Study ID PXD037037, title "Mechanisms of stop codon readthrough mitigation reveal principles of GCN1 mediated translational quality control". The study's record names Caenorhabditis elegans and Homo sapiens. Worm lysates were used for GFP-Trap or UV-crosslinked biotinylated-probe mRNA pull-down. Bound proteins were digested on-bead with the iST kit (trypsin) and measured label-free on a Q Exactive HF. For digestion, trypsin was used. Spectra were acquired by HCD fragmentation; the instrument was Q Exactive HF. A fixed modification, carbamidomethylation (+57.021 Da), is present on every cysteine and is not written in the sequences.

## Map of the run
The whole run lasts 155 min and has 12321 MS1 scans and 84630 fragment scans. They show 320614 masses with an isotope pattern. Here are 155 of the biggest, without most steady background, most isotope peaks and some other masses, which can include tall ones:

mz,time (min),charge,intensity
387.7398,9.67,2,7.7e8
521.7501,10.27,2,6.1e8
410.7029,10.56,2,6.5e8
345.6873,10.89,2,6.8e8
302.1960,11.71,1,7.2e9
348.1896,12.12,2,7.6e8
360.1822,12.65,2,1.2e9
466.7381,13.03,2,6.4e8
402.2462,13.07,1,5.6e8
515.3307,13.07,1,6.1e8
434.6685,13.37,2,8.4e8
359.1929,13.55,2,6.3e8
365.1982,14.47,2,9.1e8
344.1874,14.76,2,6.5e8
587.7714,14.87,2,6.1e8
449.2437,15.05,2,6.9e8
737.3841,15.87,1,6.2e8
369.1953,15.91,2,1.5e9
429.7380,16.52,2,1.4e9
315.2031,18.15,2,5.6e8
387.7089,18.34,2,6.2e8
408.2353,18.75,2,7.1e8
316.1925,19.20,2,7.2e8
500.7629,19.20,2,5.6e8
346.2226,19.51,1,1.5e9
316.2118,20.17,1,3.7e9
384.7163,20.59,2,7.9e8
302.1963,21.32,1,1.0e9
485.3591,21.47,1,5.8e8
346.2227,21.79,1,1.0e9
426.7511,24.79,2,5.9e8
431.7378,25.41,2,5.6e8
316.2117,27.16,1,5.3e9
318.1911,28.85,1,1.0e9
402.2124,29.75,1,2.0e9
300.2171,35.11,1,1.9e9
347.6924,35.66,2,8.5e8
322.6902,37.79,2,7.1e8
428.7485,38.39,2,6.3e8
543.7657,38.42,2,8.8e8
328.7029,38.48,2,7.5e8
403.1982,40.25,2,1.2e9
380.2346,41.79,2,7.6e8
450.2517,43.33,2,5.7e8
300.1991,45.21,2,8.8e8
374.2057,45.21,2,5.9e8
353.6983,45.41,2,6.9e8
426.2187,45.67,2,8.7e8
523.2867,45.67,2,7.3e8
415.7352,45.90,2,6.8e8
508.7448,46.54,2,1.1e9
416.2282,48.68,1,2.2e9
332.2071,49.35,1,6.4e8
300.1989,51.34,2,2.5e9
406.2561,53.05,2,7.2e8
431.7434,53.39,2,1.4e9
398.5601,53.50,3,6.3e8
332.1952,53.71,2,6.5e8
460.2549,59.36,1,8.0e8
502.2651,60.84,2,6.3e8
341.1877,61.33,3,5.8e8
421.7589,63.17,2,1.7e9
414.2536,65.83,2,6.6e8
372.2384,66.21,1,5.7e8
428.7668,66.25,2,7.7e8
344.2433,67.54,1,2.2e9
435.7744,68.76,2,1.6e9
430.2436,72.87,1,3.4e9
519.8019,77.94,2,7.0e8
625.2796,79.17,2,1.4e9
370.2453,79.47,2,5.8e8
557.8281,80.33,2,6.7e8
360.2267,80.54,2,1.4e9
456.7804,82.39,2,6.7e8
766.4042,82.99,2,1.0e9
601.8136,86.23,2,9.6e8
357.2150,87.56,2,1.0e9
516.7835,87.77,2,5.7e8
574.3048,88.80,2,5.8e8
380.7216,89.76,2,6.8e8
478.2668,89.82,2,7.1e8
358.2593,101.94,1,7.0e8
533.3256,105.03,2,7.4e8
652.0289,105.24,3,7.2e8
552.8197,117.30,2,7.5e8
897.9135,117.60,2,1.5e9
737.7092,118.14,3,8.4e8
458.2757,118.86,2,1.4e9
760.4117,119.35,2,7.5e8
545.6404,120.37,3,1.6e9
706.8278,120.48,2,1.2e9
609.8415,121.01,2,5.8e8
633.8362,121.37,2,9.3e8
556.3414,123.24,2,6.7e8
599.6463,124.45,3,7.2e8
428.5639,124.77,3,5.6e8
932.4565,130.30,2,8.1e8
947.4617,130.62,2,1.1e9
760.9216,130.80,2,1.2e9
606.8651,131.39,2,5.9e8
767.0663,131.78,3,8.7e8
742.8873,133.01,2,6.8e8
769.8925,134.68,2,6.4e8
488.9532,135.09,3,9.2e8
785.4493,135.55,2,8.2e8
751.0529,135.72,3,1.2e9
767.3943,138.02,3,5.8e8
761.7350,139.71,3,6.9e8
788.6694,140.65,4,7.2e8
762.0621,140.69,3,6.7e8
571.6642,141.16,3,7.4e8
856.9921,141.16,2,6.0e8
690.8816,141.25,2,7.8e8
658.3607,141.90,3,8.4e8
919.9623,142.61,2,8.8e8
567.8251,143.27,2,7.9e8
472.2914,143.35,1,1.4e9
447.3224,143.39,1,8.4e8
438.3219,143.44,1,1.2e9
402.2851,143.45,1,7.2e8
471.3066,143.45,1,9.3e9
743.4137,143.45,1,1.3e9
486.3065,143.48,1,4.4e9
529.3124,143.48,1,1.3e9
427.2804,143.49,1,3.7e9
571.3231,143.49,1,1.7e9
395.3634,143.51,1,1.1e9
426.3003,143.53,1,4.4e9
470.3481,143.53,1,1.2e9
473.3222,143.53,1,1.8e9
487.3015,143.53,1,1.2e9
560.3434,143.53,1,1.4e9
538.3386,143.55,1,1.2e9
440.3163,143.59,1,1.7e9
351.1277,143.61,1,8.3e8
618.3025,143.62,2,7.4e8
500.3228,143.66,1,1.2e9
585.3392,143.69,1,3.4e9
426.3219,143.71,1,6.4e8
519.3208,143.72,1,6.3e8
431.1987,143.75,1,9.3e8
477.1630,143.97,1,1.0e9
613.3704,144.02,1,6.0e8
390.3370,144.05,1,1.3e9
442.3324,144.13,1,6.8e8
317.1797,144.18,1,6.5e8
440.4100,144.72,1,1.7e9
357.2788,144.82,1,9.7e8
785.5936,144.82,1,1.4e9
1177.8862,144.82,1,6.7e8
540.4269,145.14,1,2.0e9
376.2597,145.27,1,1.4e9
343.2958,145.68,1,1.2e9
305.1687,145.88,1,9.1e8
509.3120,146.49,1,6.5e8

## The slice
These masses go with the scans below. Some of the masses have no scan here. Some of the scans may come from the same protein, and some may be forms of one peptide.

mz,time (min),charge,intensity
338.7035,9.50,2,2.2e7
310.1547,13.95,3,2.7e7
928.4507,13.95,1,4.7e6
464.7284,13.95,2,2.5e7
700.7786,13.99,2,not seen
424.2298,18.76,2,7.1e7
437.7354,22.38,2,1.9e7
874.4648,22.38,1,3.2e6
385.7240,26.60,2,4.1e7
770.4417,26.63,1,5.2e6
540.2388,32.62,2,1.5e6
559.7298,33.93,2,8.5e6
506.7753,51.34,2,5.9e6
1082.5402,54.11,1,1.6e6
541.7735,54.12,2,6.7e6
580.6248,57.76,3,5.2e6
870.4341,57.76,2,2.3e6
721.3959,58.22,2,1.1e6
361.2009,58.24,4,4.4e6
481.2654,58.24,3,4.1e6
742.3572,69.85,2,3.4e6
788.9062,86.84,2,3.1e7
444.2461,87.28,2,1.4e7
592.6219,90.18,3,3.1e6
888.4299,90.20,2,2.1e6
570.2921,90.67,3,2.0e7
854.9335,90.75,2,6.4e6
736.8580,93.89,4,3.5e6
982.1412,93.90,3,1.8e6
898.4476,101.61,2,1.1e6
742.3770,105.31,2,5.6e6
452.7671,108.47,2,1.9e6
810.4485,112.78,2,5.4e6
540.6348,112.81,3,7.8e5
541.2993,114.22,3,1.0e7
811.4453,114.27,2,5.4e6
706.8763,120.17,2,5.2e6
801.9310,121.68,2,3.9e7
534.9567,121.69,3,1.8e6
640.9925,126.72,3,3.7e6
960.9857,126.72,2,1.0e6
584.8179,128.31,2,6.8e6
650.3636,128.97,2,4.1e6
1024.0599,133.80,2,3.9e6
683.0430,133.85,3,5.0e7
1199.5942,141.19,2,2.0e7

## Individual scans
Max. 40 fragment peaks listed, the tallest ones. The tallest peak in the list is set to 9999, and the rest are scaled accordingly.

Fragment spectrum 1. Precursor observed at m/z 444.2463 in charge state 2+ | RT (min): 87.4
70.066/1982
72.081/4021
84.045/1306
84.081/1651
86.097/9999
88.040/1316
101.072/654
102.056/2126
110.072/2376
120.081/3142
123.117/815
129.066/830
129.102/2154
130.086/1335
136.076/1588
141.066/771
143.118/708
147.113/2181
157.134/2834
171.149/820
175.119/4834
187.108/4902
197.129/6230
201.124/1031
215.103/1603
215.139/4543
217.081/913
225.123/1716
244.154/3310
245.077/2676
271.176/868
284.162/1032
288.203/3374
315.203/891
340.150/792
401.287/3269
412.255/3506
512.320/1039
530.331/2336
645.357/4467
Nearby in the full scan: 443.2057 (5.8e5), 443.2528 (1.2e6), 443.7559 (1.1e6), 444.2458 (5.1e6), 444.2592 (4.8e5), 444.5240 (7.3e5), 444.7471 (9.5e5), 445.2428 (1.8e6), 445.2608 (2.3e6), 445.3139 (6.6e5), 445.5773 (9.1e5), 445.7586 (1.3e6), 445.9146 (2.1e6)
Peaks accounted for: y(1) 175.119, y(2) 288.203, y(3) 401.287, y(4) 530.331, y(5) 645.357, y(2)-NH3 271.176, y(4)-H2O 512.320, b(2)-H2O 225.123, b(3)-H2O 340.150, a(1) 102.056, a(2) 215.139, internal DE-CO 217.081, internal DE 245.077, E-H2O immonium 84.045, L/I immonium 86.097, D immonium 88.040
Best match: EIDELLR
How sure: possible
Also possible: ELDELLR (unlikely)
I/L variants: identical fragment masses.
From: Aspartic protease 4 (asp-4, Q21966)

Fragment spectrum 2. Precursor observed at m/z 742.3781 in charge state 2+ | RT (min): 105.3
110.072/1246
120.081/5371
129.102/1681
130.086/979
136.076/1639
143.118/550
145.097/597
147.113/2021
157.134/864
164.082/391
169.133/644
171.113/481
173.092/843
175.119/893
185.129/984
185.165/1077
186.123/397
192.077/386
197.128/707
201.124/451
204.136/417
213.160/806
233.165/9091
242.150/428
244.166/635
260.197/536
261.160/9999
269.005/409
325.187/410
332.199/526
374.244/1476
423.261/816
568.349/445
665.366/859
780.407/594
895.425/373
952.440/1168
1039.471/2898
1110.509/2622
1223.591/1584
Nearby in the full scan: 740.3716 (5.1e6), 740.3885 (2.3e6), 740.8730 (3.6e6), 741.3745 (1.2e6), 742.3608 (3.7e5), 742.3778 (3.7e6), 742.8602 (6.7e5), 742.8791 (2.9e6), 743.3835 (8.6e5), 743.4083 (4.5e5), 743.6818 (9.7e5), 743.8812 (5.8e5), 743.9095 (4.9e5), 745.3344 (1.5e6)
Peaks accounted for: y(1) 147.113, y(2) 260.197, y(3) 423.261, y(5) 665.366, y(7) 895.425, y(8) 952.440, y(9) 1039.471, y(10) 1110.509, y(11) 1223.591, b(2) 261.160, b(3) 374.244, y(1)-H2O 129.102, y(1)-NH3 130.086, a(2) 233.165, internal LA-CO 157.134, internal LA 185.129, internal FLA 332.199, F immonium 120.081, Y immonium 136.076
Best match: IFLASGDDNQYLK
How sure: confident
From: CUB_2 domain-containing protein (CELE_K11H12.4, P91369)

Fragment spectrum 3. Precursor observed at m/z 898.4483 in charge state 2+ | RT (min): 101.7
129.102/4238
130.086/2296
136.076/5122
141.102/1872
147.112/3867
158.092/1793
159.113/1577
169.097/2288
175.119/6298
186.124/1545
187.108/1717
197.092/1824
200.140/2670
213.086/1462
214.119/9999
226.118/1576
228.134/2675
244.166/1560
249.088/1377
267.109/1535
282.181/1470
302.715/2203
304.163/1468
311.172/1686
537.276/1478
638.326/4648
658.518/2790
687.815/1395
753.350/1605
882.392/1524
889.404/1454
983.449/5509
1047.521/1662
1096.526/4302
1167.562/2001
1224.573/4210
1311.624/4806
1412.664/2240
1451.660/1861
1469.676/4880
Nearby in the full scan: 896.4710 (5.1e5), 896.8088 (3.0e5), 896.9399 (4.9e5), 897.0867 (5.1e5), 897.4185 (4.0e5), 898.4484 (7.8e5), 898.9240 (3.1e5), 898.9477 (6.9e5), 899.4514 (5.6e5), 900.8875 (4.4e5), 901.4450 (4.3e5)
Peaks accounted for: y(1) 175.119, y(4) 537.276, y(5) 638.326, y(6) 753.350, y(7) 882.392, y(8) 983.449, y(9) 1096.526, y(10) 1167.562, y(11) 1224.573, y(12) 1311.624, y(13) 1412.664, y(14) 1469.676, b(2) 214.119, y(1)-NH3 158.092, y(14)-H2O 1451.660, b(2)-NH3 197.092, a(2) 186.124, internal NL-CO 200.140, internal NL 228.134
Best match: VNLGTSGALTEDTNTFR
How sure: confident
From: FHA domain-containing protein (pmlr-1, P91125)

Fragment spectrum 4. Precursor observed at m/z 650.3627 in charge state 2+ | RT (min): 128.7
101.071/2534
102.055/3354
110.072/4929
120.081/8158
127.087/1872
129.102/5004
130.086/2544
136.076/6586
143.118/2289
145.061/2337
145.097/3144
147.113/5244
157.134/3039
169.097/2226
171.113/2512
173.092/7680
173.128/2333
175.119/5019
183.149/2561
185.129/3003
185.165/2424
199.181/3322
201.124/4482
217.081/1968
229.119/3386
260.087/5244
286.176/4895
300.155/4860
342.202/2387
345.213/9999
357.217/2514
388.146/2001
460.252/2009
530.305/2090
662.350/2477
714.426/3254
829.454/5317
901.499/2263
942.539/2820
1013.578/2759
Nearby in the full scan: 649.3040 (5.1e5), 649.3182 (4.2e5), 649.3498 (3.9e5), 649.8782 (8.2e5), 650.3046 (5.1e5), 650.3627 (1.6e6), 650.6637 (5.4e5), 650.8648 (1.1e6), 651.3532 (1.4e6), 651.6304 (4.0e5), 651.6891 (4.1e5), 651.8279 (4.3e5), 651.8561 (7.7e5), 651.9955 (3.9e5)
Peaks accounted for: y(1) 147.113, y(8) 901.499, b(3) 300.155, y(1)-H2O 129.102, y(1)-NH3 130.086, y(3)-H2O 357.217, Q immonium 101.071
Best match: ADIVAQIDVLDK
How sure: likely
Also possible: SGDAGIVELIPTK (unlikely)
More than one sequence is compatible with the scan.
From: Nuclear anchorage protein 1 (anc-1, Q9N4M4), if the peptide is right

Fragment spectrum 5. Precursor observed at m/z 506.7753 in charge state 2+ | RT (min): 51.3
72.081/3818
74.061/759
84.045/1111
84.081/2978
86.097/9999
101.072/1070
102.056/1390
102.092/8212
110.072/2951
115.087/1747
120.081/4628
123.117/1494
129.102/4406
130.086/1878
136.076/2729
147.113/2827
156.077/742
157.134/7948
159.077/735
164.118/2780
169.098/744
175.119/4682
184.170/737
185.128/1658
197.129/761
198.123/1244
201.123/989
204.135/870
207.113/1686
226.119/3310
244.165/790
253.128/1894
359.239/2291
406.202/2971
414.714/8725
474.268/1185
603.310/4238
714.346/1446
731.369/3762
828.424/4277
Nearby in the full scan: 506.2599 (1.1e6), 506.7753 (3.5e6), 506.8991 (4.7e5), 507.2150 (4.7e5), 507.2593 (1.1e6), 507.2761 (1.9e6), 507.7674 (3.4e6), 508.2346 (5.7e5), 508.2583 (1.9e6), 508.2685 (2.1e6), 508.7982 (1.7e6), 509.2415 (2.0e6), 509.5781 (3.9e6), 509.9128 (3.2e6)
Peaks accounted for: y(1) 175.119, y(3) 359.239, y(4) 474.268, y(5) 603.310, y(6) 731.369, y(7) 828.424, y(7)++ 414.714, b(2) 185.128, y(6)-NH3 714.346, y(7)-NH3++ 406.202, a(2) 157.134, internal PQ-CO 198.123, internal PQ 226.119, E-H2O immonium 84.045, L/I immonium 86.097, Q immonium 101.072, E immonium 102.056
Best match: AIPQEDAIR
How sure: confident
From: Nuclear anchorage protein 1 (anc-1, Q9N4M4)

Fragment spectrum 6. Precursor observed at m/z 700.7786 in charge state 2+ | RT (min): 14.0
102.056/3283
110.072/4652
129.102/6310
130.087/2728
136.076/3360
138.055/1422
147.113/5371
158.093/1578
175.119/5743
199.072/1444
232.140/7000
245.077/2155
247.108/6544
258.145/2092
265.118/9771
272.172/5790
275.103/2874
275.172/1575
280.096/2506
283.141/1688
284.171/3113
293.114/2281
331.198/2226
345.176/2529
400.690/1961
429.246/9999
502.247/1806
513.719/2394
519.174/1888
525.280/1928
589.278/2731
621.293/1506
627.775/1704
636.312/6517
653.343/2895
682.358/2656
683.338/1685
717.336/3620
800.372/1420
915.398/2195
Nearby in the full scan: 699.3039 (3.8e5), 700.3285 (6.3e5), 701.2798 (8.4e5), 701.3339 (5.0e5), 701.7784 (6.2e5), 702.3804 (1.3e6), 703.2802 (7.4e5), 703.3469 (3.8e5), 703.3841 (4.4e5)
Peaks accounted for: y(1) 147.113, y(2) 284.171, y(4) 502.247, y(5) 589.278, y(7) 717.336, b(2) 293.114, y(1)-H2O 129.102, y(1)-NH3 130.087, y(5)-CH4SO 525.280, y(8)-CH4SO 800.372, y(9)-CH4SO 915.398, b(2)-H2O 275.103, b(4)-H2O 519.174, a(1) 102.056, a(2) 265.118, H immonium 110.072, Y immonium 136.076
Best match: EYEDM(ox)GASAM(ox)HK
How sure: confident
From: Actin (arp-1, Q9NA98)

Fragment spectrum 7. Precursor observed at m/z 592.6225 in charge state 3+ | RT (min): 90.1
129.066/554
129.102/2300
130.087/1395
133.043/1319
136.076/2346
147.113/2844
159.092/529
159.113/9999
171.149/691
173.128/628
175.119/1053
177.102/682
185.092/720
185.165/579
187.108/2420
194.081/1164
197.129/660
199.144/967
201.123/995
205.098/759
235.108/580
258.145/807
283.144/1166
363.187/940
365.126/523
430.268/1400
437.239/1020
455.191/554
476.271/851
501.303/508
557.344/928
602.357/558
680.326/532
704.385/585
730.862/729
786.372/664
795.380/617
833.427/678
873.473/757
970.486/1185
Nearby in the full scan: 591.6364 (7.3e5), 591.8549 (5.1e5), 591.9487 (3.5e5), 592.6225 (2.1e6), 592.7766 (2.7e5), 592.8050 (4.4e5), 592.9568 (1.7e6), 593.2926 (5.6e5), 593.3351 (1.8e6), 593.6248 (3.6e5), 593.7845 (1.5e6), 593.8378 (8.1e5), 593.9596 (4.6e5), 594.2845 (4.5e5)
Peaks accounted for: y(1) 147.113, y(3) 363.187, y(4) 476.271, y(6) 704.385, y(7) 833.427, y(8) 970.486, y(12)++ 680.326, y(13)++ 730.862, y(14)++ 795.380, b(2) 187.108, y(1)-H2O 129.102, y(1)-NH3 130.087, y(2)-H2O 258.145, y(14)-H2O++ 786.372, a(2) 159.113, internal LS-CO 173.128, internal LS 201.123
Best match: SVETGNAFHEIDLSEK
How sure: confident
From: UPF0587 protein F46B6.12 (F46B6.12, Q9BI88)

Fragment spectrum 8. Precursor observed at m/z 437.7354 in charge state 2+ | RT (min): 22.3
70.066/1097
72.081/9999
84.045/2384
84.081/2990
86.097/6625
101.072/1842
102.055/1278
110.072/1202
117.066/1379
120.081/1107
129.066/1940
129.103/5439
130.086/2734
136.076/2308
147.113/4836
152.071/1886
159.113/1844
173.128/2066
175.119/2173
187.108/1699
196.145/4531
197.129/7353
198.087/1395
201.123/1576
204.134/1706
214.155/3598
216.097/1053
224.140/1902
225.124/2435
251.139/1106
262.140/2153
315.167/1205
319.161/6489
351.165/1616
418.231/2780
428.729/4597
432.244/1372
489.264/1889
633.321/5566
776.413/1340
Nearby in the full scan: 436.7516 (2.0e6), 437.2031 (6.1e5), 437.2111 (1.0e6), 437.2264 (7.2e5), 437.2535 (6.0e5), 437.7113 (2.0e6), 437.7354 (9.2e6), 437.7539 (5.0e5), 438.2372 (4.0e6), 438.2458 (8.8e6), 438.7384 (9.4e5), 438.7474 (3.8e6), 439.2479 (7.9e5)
Peaks accounted for: y(1) 147.113, y(2) 262.140, y(3) 319.161, y(4) 418.231, y(5) 489.264, y(7) 633.321, y(1)-H2O 129.103, y(1)-NH3 130.086, b(2)-H2O 224.140, b(2)-NH3 225.124, a(1) 101.072, a(2) 214.155, precursor-H2O++ 428.729, internal GSA-H2O 198.087, internal GSA 216.097, internal GSAV 315.167, V immonium 72.081, Q-NH3 immonium 84.045, K-NH3 immonium 84.081, L/I immonium 86.097
Best match: QLGSAVGDK
How sure: confident
From: Nuclear anchorage protein 1 (anc-1, Q9N4M4)

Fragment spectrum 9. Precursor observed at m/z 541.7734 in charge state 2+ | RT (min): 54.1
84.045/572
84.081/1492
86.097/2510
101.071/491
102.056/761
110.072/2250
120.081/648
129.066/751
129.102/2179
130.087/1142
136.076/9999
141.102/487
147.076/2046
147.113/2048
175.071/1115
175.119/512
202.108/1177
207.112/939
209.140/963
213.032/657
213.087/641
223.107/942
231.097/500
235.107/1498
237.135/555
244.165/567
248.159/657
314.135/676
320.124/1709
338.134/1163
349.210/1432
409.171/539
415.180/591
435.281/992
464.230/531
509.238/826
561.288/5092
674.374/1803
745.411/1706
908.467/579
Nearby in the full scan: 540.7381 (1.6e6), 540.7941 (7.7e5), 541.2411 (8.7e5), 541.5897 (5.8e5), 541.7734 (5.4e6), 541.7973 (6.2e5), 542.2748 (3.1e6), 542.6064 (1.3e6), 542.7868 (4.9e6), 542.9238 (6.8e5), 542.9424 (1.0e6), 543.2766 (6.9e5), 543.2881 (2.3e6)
Peaks accounted for: y(1) 147.113, y(2) 248.159, y(3) 349.210, y(4) 464.230, y(5) 561.288, y(6) 674.374, y(7) 745.411, y(8) 908.467, b(2) 175.071, b(3) 338.134, b(4) 409.171, y(1)-H2O 129.102, y(1)-NH3 130.087, b(3)-H2O 320.124, a(2) 147.076, internal YA-CO 207.112, internal PD 213.087, internal YA 235.107, internal PDT 314.135, internal PDTT 415.180, K-NH3 immonium 84.081, L/I immonium 86.097, Y immonium 136.076
Best match: SSYALPDTTK
How sure: confident
From: Actin (arp-1, Q9NA98)

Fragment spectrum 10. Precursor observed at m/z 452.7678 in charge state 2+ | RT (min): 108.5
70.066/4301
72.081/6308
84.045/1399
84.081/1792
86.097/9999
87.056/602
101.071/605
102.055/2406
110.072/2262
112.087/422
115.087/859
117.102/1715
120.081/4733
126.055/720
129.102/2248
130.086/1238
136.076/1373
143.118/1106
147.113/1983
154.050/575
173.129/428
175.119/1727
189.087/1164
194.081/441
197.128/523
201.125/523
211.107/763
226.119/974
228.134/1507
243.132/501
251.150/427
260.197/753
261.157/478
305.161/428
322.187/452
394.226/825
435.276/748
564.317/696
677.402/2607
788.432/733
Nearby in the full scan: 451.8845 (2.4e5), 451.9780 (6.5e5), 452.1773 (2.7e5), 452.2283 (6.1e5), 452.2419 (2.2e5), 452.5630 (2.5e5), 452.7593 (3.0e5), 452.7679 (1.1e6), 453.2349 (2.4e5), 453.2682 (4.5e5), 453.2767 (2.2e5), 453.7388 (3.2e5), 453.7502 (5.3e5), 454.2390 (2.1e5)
Peaks accounted for: y(1) 175.119, y(2) 322.187, y(3) 435.276, y(4) 564.317, y(5) 677.402, b(2) 228.134, y(2)-NH3 305.161, y(6)-NH3 788.432, y(6)-H2O++ 394.226, b(2)-NH3 211.107, V immonium 72.081, E-H2O immonium 84.045, L/I immonium 86.097, Q immonium 101.071, E immonium 102.055, R-NH3 immonium 112.087, F immonium 120.081
Best match: VQLELFR
How sure: confident
From: Small ribosomal subunit protein mS39 (let-630, Q9N584)

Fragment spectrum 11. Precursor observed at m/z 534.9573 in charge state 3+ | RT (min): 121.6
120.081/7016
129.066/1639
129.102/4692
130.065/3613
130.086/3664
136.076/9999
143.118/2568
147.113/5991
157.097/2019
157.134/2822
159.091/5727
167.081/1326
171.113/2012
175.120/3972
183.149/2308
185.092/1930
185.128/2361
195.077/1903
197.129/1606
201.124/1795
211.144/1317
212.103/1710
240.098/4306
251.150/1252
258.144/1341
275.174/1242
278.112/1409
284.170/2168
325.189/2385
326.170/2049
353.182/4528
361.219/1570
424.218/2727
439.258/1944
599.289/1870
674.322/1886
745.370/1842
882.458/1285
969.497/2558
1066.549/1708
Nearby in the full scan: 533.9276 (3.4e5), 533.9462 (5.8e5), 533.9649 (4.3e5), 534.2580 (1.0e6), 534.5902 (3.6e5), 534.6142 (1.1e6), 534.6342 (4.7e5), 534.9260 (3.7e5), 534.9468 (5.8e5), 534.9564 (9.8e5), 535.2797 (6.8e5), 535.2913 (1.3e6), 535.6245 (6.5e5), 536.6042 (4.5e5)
Peaks accounted for: y(1) 147.113, y(2) 284.170, y(8) 882.458, y(9) 969.497, y(10) 1066.549, b(2) 240.098, b(3) 353.182, b(4) 424.218, y(1)-H2O 129.102, y(1)-NH3 130.086, a(2) 212.103, a(3) 325.189
Best match: (pyro)-QQIAIPSDGIAEIHK
How sure: confident
From: Transcriptional activator plp-1 (plp-1, Q94230)

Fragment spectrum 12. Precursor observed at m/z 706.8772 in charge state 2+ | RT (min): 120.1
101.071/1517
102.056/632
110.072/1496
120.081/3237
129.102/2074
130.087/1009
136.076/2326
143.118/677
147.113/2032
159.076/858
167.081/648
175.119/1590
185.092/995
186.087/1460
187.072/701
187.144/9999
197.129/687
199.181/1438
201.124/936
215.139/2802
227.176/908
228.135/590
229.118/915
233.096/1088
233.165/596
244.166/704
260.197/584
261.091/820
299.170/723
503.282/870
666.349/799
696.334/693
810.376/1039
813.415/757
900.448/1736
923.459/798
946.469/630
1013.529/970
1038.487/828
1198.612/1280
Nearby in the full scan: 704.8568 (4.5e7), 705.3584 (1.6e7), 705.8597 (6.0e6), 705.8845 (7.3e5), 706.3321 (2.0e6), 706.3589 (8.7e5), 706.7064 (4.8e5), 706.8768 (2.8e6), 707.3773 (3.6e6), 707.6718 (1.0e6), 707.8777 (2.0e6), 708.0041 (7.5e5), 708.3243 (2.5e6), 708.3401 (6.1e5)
Peaks accounted for: y(1) 147.113, y(2) 260.197, y(4) 503.282, y(5) 666.349, y(6) 813.415, y(7) 900.448, y(8) 1013.529, y(10) 1198.612, b(2) 215.139, y(1)-H2O 129.102, y(1)-NH3 130.087, b(2)-H2O 197.129, a(2) 187.144, a(3) 244.166, internal GQ 186.087, internal LS 201.124, internal IGQ 299.170, Q immonium 101.071, F immonium 120.081, Y immonium 136.076
Best match: TIGQLSFYDQIK
How sure: confident
From: Mitochondrial dicarboxylate carrier (slc-25a10, G5EE96)

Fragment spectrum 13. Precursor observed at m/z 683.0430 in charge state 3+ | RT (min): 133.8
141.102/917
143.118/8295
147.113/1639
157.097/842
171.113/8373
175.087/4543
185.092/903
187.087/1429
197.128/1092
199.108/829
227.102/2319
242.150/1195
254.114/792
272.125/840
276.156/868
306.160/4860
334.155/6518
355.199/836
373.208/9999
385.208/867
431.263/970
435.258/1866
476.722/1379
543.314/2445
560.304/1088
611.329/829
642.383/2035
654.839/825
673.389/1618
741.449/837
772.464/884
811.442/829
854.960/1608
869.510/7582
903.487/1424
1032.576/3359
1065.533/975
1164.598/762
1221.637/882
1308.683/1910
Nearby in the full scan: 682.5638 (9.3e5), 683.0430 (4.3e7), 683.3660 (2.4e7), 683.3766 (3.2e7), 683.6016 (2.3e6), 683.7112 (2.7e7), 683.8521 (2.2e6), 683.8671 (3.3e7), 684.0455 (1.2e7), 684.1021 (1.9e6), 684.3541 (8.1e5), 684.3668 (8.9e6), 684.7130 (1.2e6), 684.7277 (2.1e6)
Peaks accounted for: y(1) 147.113, y(2) 276.156, y(3) 373.208, y(5) 543.314, y(6) 642.383, y(7) 741.449, y(11) 1221.637, y(11)++ 611.329, y(12) 1308.683, y(12)++ 654.839, y(15)++ 811.442, y(16)++ 854.960, y(17)++ 903.487, b(2) 171.113, b(3) 242.150, y(3)-H2O 355.199, a(2) 143.118, internal VG 157.097, internal PS 185.092, internal PE-CO 199.108, internal PE 227.102, internal PSS-H2O 254.114, internal PSS 272.125, internal PSSL 385.208
Best match: AVAPSSLISHDDLVVGLPEK
How sure: confident
From: Nuclear anchorage protein 1 (anc-1, Q9N4M4)
Likely interfering peptide: FWYPVIEQGVK (2+, m/z 683.37): b(2) 334.155, y(4) 431.263, y(5) 560.304, y(6) 673.389, y(8) 869.510, y(9) 1032.576

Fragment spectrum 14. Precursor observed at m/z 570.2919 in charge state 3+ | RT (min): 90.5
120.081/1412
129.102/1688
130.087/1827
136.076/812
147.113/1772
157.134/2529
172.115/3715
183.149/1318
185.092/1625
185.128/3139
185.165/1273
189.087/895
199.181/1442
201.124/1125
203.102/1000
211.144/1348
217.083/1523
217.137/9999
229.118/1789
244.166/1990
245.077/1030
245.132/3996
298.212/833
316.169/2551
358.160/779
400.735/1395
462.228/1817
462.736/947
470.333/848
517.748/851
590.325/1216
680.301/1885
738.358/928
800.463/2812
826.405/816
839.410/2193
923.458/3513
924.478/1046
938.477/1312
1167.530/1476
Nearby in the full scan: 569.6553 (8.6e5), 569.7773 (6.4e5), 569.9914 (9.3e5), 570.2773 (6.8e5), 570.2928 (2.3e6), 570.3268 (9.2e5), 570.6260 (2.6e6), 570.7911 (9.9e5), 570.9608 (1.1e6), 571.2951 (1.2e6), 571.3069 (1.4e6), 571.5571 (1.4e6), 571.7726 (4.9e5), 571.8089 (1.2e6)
Peaks accounted for: y(1) 147.113, y(2) 244.166, y(8) 826.405, y(9) 923.458, y(9)++ 462.228, y(11) 1167.530, b(2) 245.132, b(3) 316.169, y(1)-H2O 129.102, y(1)-NH3 130.087, y(10)-H2O++ 517.748, a(2) 217.137, internal LA-CO 157.134, internal PS 185.092, internal LA 185.128, internal ST 189.087, internal ID-CO 201.124, internal DE-CO 217.083, internal ID 229.118, internal DE 245.077, internal LAL 298.212, internal IDE 358.160
Best match: MLALIDEPSTGEHAPK
How sure: probable
From: Transcriptional activator plp-1 (plp-1, Q94230)

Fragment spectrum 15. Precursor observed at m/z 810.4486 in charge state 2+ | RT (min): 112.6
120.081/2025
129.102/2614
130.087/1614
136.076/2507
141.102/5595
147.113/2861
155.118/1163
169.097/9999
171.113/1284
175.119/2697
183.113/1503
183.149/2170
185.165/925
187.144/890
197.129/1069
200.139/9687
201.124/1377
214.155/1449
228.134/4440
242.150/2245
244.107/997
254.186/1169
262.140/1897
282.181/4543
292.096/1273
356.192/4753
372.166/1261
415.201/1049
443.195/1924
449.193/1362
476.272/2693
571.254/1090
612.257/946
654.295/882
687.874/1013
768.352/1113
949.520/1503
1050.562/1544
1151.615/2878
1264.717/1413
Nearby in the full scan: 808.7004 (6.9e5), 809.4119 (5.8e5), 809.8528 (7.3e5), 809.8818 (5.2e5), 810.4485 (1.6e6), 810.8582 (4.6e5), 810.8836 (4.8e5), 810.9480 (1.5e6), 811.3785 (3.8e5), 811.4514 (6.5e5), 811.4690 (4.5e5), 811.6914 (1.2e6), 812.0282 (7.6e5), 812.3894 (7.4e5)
Peaks accounted for: y(1) 147.113, y(2) 262.140, y(4) 476.272, y(9) 949.520, y(10) 1050.562, y(11) 1151.615, b(2) 228.134, b(3) 356.192, y(1)-H2O 129.102, y(1)-NH3 130.087, y(13)-H2O++ 687.874, a(2) 200.139
Best match: NIQLTTGTTTITLDK
How sure: confident
From: CUB_2 domain-containing protein (CELE_K11H12.4, P91369)

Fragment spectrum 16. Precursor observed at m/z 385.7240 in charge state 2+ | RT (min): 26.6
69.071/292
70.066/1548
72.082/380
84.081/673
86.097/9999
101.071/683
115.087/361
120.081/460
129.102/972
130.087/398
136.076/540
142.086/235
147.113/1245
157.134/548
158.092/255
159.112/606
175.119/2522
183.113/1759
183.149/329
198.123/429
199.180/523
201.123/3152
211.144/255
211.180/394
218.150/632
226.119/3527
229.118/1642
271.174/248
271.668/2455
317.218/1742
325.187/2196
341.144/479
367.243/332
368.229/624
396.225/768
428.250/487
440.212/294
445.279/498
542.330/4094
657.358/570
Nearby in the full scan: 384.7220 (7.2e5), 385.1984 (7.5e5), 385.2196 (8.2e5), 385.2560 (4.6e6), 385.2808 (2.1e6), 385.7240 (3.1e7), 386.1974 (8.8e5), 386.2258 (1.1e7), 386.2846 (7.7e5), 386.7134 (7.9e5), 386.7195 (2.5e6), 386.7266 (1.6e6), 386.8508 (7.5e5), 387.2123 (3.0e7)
Peaks accounted for: y(1) 147.113, y(2) 218.150, y(3) 317.218, y(4) 445.279, y(5) 542.330, y(5)++ 271.668, y(6) 657.358, b(2) 229.118, y(1)-H2O 129.102, y(1)-NH3 130.087, y(4)-NH3 428.250, a(2) 201.123, internal PQ-CO 198.123, internal PQ 226.119, internal PQV 325.187, internal DPQ 341.144, internal PQVA 396.225, internal DPQV 440.212, P immonium 70.066, V immonium 72.082, K-NH3 immonium 84.081, L/I immonium 86.097, Q immonium 101.071
Best match: IDPQVAK
How sure: confident
From: Nuclear anchorage protein 1 (anc-1, Q9N4M4)

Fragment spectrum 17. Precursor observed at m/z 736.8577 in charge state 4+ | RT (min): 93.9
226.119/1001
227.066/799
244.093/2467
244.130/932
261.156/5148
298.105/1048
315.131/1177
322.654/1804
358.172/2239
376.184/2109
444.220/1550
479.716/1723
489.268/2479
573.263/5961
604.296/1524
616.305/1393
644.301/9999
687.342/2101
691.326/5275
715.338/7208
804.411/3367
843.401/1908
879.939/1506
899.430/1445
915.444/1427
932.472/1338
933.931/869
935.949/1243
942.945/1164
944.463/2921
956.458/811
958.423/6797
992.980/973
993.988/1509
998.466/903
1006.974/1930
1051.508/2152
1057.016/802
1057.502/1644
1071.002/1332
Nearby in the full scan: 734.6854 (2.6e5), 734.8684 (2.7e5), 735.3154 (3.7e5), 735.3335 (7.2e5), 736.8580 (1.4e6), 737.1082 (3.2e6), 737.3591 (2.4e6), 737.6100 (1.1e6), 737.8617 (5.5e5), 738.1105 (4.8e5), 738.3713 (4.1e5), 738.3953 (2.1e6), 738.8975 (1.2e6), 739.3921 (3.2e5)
Peaks accounted for: y(2) 261.156, y(3) 376.184, y(4) 489.268, y(5) 604.296, y(6) 691.326, y(7) 804.411, y(8) 932.472, y(15)++ 879.939, y(16)++ 944.463, y(17)++ 993.988, y(18)++ 1051.508, b(4) 444.220, b(5) 573.263, b(6) 644.301, b(6)++ 322.654, b(7) 715.338, b(7)++ 358.172, b(8) 843.401, b(9) 958.423, b(9)++ 479.716, b(16)++ 899.430, b(17)++ 942.945, b(18)++ 1006.974, b(19)++ 1071.002, y(2)-NH3 244.130, y(8)-NH3 915.444, y(16)-NH3++ 935.949, b(17)-H2O++ 933.931, b(18)-NH3++ 998.466, a(6) 616.305, a(7) 687.342, internal QD 244.093, internal AQD 315.131
Best match: RSAEEAAQDVENLRNNSQQLSDLDNK
How sure: confident
From: Nuclear anchorage protein 1 (anc-1, Q9N4M4)

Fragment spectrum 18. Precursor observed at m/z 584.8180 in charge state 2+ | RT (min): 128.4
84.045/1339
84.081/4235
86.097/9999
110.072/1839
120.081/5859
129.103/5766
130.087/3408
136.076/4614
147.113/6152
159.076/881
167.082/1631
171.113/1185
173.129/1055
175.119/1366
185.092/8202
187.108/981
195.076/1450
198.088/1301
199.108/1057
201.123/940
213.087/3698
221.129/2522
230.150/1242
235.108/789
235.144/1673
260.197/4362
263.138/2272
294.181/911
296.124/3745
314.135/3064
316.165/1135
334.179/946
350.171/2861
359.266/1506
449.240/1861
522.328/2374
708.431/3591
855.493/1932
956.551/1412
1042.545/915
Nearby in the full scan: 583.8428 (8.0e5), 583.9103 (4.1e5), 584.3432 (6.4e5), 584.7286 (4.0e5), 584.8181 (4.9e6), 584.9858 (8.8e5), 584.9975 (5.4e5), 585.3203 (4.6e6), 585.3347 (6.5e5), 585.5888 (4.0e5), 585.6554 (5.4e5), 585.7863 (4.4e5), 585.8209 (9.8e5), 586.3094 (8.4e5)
Peaks accounted for: y(1) 147.113, y(2) 260.197, y(3) 359.266, y(4) 522.328, y(6) 708.431, y(7) 855.493, y(8) 956.551, b(2) 213.087, b(3) 314.135, y(1)-H2O 129.103, y(1)-NH3 130.087, b(2)-H2O 195.076, b(3)-H2O 296.124, a(2) 185.092, internal PT-CO 171.113, internal SV 187.108, internal PT 199.108, internal FS 235.108, internal VY-CO 235.144, internal VY 263.138, internal FSV-H2O 316.165, internal FSV 334.179, internal SVY 350.171, internal SVYV 449.240, K-NH3 immonium 84.081, L/I immonium 86.097, F immonium 120.081, Y immonium 136.076
Best match: DPTFSVYVLK
How sure: confident
From: CUB_2 domain-containing protein (CELE_K11H12.4, P91369)

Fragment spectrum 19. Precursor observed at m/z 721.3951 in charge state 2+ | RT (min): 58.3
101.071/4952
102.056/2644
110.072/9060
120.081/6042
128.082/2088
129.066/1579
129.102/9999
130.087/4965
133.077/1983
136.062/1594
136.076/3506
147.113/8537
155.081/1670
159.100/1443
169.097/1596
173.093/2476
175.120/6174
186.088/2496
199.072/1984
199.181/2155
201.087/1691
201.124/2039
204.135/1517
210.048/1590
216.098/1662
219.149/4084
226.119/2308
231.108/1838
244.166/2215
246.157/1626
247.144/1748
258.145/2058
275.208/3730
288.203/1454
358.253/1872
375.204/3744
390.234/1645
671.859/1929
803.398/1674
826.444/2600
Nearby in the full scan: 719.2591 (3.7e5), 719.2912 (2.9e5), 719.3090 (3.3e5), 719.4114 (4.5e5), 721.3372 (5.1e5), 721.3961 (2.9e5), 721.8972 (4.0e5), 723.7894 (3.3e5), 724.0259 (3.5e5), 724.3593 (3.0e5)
Peaks accounted for: y(1) 147.113, y(2) 275.208, y(3) 390.234, y(7) 826.444, y(11)++ 671.859, b(2) 247.144, b(3) 375.204, y(1)-H2O 129.102, y(1)-NH3 130.087, a(2) 219.149, Q immonium 101.071, H immonium 110.072, F immonium 120.081
Best match: VFQLQHAIDDKK
How sure: confident
From: Nuclear anchorage protein 1 (anc-1, Q9N4M4)

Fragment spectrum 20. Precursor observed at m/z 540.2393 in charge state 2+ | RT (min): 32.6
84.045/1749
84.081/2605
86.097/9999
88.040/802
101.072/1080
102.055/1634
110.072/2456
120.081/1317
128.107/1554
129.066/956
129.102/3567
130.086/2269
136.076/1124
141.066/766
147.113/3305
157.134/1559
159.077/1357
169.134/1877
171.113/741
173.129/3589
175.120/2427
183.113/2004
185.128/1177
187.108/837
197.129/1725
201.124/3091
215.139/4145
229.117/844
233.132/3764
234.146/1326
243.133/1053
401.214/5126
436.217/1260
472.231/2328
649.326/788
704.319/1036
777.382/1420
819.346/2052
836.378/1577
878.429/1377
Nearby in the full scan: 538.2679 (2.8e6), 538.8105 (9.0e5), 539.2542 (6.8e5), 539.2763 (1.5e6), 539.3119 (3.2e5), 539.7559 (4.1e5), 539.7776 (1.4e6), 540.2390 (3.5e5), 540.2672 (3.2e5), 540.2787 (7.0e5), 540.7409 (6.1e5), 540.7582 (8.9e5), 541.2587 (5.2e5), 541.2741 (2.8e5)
Peaks accounted for: y(1) 175.120, y(3) 401.214, y(6) 704.319, y(7) 819.346, b(2)-CH4SO 197.129, a(2) 233.132, E-H2O immonium 84.045, L/I immonium 86.097, D immonium 88.040, E immonium 102.055
Best match: M(ox)IDSTDPER
How sure: confident
From: Nuclear anchorage protein 1 (anc-1, Q9N4M4)

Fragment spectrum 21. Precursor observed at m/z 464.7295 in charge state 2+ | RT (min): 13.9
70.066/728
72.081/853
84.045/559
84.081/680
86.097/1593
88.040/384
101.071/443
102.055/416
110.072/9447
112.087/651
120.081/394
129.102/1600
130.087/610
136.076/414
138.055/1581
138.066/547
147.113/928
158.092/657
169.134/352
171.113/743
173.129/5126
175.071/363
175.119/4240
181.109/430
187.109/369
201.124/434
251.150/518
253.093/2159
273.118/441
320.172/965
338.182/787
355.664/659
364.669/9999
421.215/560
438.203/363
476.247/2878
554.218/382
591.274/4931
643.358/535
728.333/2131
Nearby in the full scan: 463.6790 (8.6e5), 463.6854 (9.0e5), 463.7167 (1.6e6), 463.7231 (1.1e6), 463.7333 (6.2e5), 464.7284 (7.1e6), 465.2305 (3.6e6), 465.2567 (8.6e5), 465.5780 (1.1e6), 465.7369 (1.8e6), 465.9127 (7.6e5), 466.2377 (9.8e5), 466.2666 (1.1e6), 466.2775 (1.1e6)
Peaks accounted for: y(1) 175.119, y(4) 476.247, y(5) 591.274, y(6) 728.333, y(6)++ 364.669, y(7)++ 421.215, b(2) 201.124, b(3) 338.182, y(1)-NH3 158.092, y(2)-NH3 273.118, y(6)-H2O++ 355.664, b(3)-H2O 320.172, a(2) 173.129, internal SV 187.109, internal LH 251.150, internal HD 253.093, V immonium 72.081, L/I immonium 86.097, D immonium 88.040, H immonium 110.072, R-NH3 immonium 112.087
Best match: SLHDSVDR
How sure: confident
From: Nuclear anchorage protein 1 (anc-1, Q9N4M4)

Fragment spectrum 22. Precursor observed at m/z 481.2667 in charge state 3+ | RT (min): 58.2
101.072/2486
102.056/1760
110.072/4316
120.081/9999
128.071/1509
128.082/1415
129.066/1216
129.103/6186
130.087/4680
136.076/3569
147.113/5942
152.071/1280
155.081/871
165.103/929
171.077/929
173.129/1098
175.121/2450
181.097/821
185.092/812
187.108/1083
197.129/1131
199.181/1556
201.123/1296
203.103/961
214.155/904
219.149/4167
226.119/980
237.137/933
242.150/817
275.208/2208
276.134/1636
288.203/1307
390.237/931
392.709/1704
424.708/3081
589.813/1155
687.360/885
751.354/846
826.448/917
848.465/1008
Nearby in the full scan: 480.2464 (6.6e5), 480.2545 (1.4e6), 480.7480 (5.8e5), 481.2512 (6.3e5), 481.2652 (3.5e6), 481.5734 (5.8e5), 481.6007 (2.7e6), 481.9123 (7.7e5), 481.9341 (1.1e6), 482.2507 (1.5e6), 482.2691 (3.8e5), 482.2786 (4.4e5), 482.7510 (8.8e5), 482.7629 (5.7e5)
The same neutral mass as scan 19, at another charge and at about the same time. Shared peaks include scan 19's y(1), y(2), y(3) and y(7).
Peaks accounted for: y(1) 147.113, y(2) 275.208, y(3) 390.237, y(7) 826.448, y(1)-H2O 129.103, y(1)-NH3 130.087, y(3)-NH3++ 187.108, y(10)-NH3++ 589.813, a(2) 219.149, internal QL-CO 214.155, internal QL 242.150, internal FQ 276.134, Q immonium 101.072, H immonium 110.072, F immonium 120.081
Best match: VFQLQHAIDDKK
How sure: probable
From: Nuclear anchorage protein 1 (anc-1, Q9N4M4)

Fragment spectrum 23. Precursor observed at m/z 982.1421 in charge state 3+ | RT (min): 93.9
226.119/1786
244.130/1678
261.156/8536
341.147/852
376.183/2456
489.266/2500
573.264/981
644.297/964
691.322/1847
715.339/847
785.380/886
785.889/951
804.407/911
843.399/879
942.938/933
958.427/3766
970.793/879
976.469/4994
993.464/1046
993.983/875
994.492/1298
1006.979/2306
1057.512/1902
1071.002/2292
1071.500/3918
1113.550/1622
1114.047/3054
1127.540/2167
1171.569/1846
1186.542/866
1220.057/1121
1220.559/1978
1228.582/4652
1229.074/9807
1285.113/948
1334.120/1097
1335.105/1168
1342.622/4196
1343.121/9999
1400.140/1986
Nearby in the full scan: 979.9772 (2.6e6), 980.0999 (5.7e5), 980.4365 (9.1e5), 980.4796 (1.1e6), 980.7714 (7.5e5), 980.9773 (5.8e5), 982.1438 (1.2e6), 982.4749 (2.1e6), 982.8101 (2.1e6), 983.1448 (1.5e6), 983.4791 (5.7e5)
Same neutral mass as scan 17, in a different charge state and at about the same time. Recurring here: scan 17's b(18)++, b(19)++, y(2), y(3), y(4), y(6), y(7) and y(17)++.
Peaks accounted for: y(2) 261.156, y(3) 376.183, y(4) 489.266, y(6) 691.322, y(7) 804.407, y(17)++ 993.983, b(5) 573.264, b(6) 644.297, b(7) 715.339, b(8) 843.399, b(9) 958.427, b(10) 1057.512, b(11) 1186.542, b(14)++ 785.380, b(17)++ 942.938, b(18)++ 1006.979, b(19)++ 1071.002, b(20)++ 1127.540, b(22)++ 1228.582, b(23)++ 1285.113, b(24)++ 1342.622, y(2)-NH3 244.130, b(22)-NH3++ 1220.057, b(24)-NH3++ 1334.120, precursor-NH3+++ 976.469, y(17)++ 13C 994.492, b(19)++ 13C 1071.500, b(22)-NH3++ 13C 1220.559, b(22)++ 13C 1229.074, b(24)++ 13C 1343.121
Best match: RSAEEAAQDVENLRNNSQQLSDLDNK
How sure: confident
From: Nuclear anchorage protein 1 (anc-1, Q9N4M4)

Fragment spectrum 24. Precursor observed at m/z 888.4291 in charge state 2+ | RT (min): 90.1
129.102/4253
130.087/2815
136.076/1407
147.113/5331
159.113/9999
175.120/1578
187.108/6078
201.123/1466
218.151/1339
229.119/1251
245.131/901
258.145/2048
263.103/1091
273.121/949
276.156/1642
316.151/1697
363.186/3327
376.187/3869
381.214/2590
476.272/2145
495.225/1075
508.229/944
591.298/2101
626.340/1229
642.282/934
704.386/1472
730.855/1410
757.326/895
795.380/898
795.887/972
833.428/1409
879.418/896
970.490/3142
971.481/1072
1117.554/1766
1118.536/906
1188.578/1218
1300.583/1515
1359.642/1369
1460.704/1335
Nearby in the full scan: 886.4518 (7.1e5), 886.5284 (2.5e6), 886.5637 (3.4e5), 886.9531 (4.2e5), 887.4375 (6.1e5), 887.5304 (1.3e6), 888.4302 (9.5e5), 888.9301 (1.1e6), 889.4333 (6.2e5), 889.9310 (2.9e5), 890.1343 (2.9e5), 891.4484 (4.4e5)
Same neutral mass as scan 7, in a different charge state and at about the same time. Shared peaks include scan 7's y(1), y(3), y(4), y(6), y(7), y(8), y(13)++ and y(14)++.
Peaks accounted for: y(1) 147.113, y(2) 276.156, y(3) 363.186, y(4) 476.272, y(5) 591.298, y(6) 704.386, y(7) 833.428, y(8) 970.490, y(9) 1117.554, y(13) 1460.704, y(13)++ 730.855, y(14)++ 795.380, b(2) 187.108, b(3) 316.151, b(12) 1300.583, y(1)-H2O 129.102, y(1)-NH3 130.087, y(2)-H2O 258.145, a(2) 159.113, precursor-H2O++ 879.418, internal LS 201.123, internal VE 229.119, internal TGN 273.121, y(14)++ 13C 795.887
Best match: SVETGNAFHEIDLSEK
How sure: confident
From: UPF0587 protein F46B6.12 (F46B6.12, Q9BI88)

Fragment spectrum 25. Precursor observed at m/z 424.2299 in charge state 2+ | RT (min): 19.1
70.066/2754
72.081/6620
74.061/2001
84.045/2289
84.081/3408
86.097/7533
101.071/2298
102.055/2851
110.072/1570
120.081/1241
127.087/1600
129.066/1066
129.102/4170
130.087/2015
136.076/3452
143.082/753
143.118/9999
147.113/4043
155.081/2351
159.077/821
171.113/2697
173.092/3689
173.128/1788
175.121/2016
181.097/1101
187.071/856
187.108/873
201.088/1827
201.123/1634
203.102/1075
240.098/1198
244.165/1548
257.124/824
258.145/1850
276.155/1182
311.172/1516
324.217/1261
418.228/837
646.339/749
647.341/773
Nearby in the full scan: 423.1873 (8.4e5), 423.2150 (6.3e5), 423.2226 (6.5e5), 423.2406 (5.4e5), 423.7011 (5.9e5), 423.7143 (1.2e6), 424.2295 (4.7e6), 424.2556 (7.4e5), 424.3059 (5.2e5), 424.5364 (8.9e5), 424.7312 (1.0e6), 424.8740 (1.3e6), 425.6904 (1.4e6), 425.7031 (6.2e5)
Peaks accounted for: y(1) 147.113, y(2) 276.155, y(4) 418.228, y(7) 647.341, b(2) 201.123, y(1)-H2O 129.102, y(1)-NH3 130.087, y(2)-H2O 258.145, a(1) 74.061, a(2) 173.128, V immonium 72.081, E-H2O immonium 84.045, K-NH3 immonium 84.081, E immonium 102.055
Best match: TVSAAAAEK
How sure: likely
From: NudC domain-containing protein 3 (NUDCD3, Q8IVD9, Homo sapiens), if the peptide is right

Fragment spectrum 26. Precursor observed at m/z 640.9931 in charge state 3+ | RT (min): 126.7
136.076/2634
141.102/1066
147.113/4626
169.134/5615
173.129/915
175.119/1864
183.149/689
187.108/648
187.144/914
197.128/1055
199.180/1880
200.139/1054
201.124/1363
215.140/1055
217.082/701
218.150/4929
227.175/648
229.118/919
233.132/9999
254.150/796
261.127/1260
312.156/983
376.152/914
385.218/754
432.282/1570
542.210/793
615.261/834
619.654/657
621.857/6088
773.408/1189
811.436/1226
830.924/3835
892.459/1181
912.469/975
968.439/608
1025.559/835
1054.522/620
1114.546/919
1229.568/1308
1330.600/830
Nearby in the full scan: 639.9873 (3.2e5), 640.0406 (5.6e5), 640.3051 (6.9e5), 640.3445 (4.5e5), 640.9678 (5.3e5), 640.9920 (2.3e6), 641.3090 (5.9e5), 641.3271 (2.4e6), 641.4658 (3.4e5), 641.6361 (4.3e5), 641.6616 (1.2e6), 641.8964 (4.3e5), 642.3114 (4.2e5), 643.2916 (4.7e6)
Peaks accounted for: y(1) 147.113, y(2) 218.150, y(4) 432.282, y(11)++ 621.857, y(14)++ 773.408, y(15)++ 830.924, b(2) 261.127, b(3) 376.152, y(2)-H2O 200.139, y(2)-NH3 201.124, b(2)-CH4SO 197.128, b(3)-CH4SO 312.156, b(6)-CH4SO 615.261, a(2) 233.132, precursor-CH4SO+++ 619.654, internal TI-CO 187.144, internal IL-CO 199.180, internal TI 215.140, internal TD 217.082, internal IL 227.175, internal ID 229.118
Best match: M(ox)IDSTDPERSILDTIAK
How sure: probable
From: Nuclear anchorage protein 1 (anc-1, Q9N4M4)

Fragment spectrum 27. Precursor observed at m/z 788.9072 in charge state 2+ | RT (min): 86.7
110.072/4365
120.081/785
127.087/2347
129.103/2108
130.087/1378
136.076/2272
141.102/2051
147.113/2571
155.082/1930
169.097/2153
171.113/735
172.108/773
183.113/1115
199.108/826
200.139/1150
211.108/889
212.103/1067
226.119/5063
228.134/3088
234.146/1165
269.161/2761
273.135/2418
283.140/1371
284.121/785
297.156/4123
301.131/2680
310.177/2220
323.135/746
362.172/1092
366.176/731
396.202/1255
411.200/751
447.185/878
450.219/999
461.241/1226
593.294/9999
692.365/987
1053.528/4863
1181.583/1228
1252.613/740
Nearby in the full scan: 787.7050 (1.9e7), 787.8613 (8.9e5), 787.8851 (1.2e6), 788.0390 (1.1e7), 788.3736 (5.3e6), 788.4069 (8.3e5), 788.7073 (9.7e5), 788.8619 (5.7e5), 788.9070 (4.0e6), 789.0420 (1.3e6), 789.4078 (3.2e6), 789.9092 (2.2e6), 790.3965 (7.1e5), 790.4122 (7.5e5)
Peaks accounted for: y(1) 147.113, y(2) 234.146, y(4) 450.219, b(2) 301.131, y(1)-H2O 129.103, y(1)-NH3 130.087, b(3)-H2O 396.202, a(2) 273.135, H immonium 110.072, Y immonium 136.076
Best match: HYLTAANELITDSK at M+1
How sure: likely
From: Nuclear anchorage protein 1 (anc-1, Q9N4M4), if the peptide is right

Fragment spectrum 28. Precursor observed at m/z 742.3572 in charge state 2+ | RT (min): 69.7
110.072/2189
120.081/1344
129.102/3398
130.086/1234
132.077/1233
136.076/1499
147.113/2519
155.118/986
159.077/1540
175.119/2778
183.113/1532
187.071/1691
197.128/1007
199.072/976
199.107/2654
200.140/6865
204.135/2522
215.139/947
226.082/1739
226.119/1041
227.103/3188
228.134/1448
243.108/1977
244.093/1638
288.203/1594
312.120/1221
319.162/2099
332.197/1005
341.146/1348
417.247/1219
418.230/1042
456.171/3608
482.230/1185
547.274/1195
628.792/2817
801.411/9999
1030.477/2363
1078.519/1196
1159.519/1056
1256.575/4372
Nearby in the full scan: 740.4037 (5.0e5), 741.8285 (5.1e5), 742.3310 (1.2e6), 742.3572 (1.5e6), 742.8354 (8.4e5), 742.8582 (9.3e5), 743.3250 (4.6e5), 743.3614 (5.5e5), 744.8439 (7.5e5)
Peaks accounted for: y(1) 175.119, y(2) 288.203, y(3) 417.247, y(7) 801.411, y(9) 1030.477, y(10) 1159.519, y(11) 1256.575, y(11)++ 628.792, b(2) 228.134, a(2) 200.140, internal AD-CO 159.077, internal AD 187.071, internal PT 199.107, internal EN-H2O 226.082, internal PE 227.103, internal EN 244.093, internal PEN 341.146, internal PEND 456.171
Best match: NLPENDPTADELR
How sure: confident
From: Nuclear anchorage protein 1 (anc-1, Q9N4M4)

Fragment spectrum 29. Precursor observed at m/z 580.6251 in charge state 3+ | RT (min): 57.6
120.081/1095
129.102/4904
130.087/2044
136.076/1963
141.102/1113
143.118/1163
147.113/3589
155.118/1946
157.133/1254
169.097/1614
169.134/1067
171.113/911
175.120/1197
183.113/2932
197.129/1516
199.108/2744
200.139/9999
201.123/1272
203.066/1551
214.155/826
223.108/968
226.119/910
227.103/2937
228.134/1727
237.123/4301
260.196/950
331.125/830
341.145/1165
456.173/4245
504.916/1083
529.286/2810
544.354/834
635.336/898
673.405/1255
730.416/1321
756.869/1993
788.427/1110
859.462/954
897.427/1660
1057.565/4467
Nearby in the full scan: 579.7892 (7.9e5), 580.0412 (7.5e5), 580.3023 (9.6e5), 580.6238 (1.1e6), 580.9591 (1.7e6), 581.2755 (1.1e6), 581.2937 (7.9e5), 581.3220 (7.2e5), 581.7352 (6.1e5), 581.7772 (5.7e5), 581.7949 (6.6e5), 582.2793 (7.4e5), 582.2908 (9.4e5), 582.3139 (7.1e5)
Compared with scan 28, this peptide measures about 256.15 Da heavier. Recurring here: scan 28's b(2). Shifted by that mass, divided by the ion's charge: scan 28's y(2) to 544.354 (y(4) here), y(3) to 673.405 (y(5) here), y(7) to 1057.565 (y(9) here), y(11)++ to 756.869 (y(13)++ here).
Peaks accounted for: y(1) 147.113, y(4) 544.354, y(5) 673.405, y(6) 788.427, y(7) 859.462, y(9) 1057.565, y(9)++ 529.286, y(13)++ 756.869, y(13)+++ 504.916, b(2) 228.134, y(1)-H2O 129.102, y(1)-NH3 130.087, a(2) 200.139, internal PEN 341.145, internal PEND 456.173
Best match: NLPENDPTADELRQK
How sure: confident
From: Nuclear anchorage protein 1 (anc-1, Q9N4M4)

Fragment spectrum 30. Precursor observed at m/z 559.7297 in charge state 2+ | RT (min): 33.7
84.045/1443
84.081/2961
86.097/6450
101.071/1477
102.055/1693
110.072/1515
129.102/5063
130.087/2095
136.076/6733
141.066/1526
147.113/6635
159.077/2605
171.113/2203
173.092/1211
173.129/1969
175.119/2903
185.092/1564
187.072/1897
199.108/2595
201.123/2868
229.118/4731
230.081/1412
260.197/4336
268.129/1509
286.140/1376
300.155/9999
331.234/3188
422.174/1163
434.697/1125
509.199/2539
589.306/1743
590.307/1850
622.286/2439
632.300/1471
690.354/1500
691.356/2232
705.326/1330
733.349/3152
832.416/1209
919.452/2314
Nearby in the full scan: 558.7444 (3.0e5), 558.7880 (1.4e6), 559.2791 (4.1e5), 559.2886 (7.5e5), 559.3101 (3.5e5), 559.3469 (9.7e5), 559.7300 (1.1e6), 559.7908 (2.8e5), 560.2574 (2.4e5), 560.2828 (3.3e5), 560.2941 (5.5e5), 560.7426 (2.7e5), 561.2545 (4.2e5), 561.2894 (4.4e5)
Peaks accounted for: y(1) 147.113, y(3) 422.174, y(4) 509.199, y(5) 622.286, b(2) 187.072, y(1)-H2O 129.102, y(1)-NH3 130.087, y(6)-CH4SO 705.326, a(2) 159.077, E-H2O immonium 84.045, K-NH3 immonium 84.081, L/I immonium 86.097, E immonium 102.055, Y immonium 136.076
Best match: GEYM(ox)ISCDK
How sure: confident
From: Aspartic protease 4 (asp-4, Q21966)

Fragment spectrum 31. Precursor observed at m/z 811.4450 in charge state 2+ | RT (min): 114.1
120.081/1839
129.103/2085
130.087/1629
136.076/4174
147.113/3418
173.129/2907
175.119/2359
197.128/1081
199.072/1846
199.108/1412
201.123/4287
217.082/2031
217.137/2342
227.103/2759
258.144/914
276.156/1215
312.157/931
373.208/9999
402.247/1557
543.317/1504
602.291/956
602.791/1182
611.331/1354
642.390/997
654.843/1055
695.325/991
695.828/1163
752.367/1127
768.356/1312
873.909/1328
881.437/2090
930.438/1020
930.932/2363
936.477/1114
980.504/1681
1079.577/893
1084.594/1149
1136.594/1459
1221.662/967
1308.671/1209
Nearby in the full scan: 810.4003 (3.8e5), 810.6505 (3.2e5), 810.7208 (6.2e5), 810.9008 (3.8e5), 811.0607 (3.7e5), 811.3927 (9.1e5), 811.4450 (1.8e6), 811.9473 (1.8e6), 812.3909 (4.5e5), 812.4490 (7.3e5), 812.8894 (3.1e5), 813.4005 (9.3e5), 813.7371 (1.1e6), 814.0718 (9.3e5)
Against scan 13, the neutral mass is about 425.23 Da lighter. The peaks in common include that scan's y(2), y(3), y(5), y(6), y(11), y(11)++, y(12) and y(12)++.
Peaks accounted for: y(1) 147.113, y(2) 276.156, y(3) 373.208, y(5) 543.317, y(6) 642.390, y(10) 1084.594, y(11) 1221.662, y(11)++ 611.331, y(12) 1308.671, y(12)++ 654.843, b(2) 201.123, b(7) 768.356, b(8) 881.437, b(9) 980.504, b(10) 1079.577, b(11) 1136.594, y(1)-H2O 129.103, y(1)-NH3 130.087, y(2)-H2O 258.144, a(2) 173.129, internal PE-CO 199.108, internal PE 227.103
Best match: SLISHDDLVVGLPEK
How sure: confident
From: Nuclear anchorage protein 1 (anc-1, Q9N4M4)

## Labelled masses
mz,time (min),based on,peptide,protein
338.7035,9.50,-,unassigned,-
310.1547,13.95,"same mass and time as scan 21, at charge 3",SLHDSVDR,anc-1
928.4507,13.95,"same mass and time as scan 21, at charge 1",SLHDSVDR,anc-1
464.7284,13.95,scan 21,SLHDSVDR,anc-1
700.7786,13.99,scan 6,EYEDM(ox)GASAM(ox)HK,arp-1
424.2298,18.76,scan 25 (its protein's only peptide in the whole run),TVSAAAAEK (uncertain),"NUDCD3, if the peptide is right (rests on one peptide)"
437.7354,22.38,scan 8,QLGSAVGDK,anc-1
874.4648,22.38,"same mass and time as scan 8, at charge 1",QLGSAVGDK,anc-1
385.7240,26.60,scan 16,IDPQVAK,anc-1
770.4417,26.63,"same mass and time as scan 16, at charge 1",IDPQVAK,anc-1
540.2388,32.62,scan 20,M(ox)IDSTDPER,anc-1
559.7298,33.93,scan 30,GEYM(ox)ISCDK,asp-4
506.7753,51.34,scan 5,AIPQEDAIR,anc-1
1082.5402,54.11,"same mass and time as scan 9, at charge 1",SSYALPDTTK,arp-1
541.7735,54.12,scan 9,SSYALPDTTK,arp-1
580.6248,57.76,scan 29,NLPENDPTADELRQK,anc-1
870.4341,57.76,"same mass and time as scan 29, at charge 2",NLPENDPTADELRQK,anc-1
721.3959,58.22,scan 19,VFQLQHAIDDKK,anc-1
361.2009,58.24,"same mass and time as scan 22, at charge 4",VFQLQHAIDDKK,anc-1
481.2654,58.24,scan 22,VFQLQHAIDDKK,anc-1
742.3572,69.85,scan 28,NLPENDPTADELR,anc-1
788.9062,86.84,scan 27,HYLTAANELITDSK at M+1 (uncertain),"anc-1, if the peptide is right"
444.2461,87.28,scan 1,EIDELLR (I or L uncertain),asp-4
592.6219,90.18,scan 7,SVETGNAFHEIDLSEK,F46B6.12
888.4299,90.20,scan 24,SVETGNAFHEIDLSEK,F46B6.12
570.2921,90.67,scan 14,MLALIDEPSTGEHAPK,plp-1
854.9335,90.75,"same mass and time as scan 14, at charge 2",MLALIDEPSTGEHAPK,plp-1
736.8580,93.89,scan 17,RSAEEAAQDVENLRNNSQQLSDLDNK,anc-1
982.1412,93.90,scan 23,RSAEEAAQDVENLRNNSQQLSDLDNK,anc-1
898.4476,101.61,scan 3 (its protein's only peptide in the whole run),VNLGTSGALTEDTNTFR,pmlr-1 (rests on one peptide)
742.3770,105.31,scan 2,IFLASGDDNQYLK,CUB_2 domain-containing protein (P91369)
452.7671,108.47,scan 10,VQLELFR,let-630
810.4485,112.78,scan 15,NIQLTTGTTTITLDK,CUB_2 domain-containing protein (P91369)
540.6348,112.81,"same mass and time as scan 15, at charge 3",NIQLTTGTTTITLDK,CUB_2 domain-containing protein (P91369)
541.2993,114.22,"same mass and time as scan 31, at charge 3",SLISHDDLVVGLPEK,anc-1
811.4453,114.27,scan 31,SLISHDDLVVGLPEK,anc-1
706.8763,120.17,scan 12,TIGQLSFYDQIK,slc-25a10
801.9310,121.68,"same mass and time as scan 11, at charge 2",(pyro)-QQIAIPSDGIAEIHK,plp-1
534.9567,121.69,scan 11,(pyro)-QQIAIPSDGIAEIHK,plp-1
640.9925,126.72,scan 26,M(ox)IDSTDPERSILDTIAK,anc-1
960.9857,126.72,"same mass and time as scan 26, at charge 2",M(ox)IDSTDPERSILDTIAK,anc-1
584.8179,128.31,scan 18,DPTFSVYVLK,CUB_2 domain-containing protein (P91369)
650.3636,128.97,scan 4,ADIVAQIDVLDK (uncertain),"anc-1, if the peptide is right"
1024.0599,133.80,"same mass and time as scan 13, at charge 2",AVAPSSLISHDDLVVGLPEK,anc-1
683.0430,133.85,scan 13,AVAPSSLISHDDLVVGLPEK,anc-1
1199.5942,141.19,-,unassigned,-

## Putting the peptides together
- Scans 1 and 30: 2 peptides of Aspartic protease 4 (asp-4, Q21966). These scans cover residues 81-87 and 326-334 of its 444 residues.
- Scans 2, 15 and 18: 3 peptides of CUB_2 domain-containing protein (CELE_K11H12.4, P91369). These scans cover residues 44-71 and 118-127 of its 407 residues.
- Scans 5, 8, 13, 16, 17, 19, 20, 21, 22, 23, 26, 28, 29 and 31: 12 peptides of Nuclear anchorage protein 1 (anc-1, Q9N4M4). These scans cover residues 3238-3244, 3263-3271, 3324-3355, 3412-3426, 3440-3448, 3551-3558, 3666-3691 and 3760-3776 of its 8545 residues. Scans 4 and 27 may belong here too.
- Scans 6 and 9: 2 peptides of Actin (arp-1, Q9NA98). These scans cover residues 237-246 and 360-371 of its 374 residues.
- Scans 11 and 14: 2 peptides of Transcriptional activator plp-1 (plp-1, Q94230). These scans cover residues 72-87 and 131-145 of its 226 residues.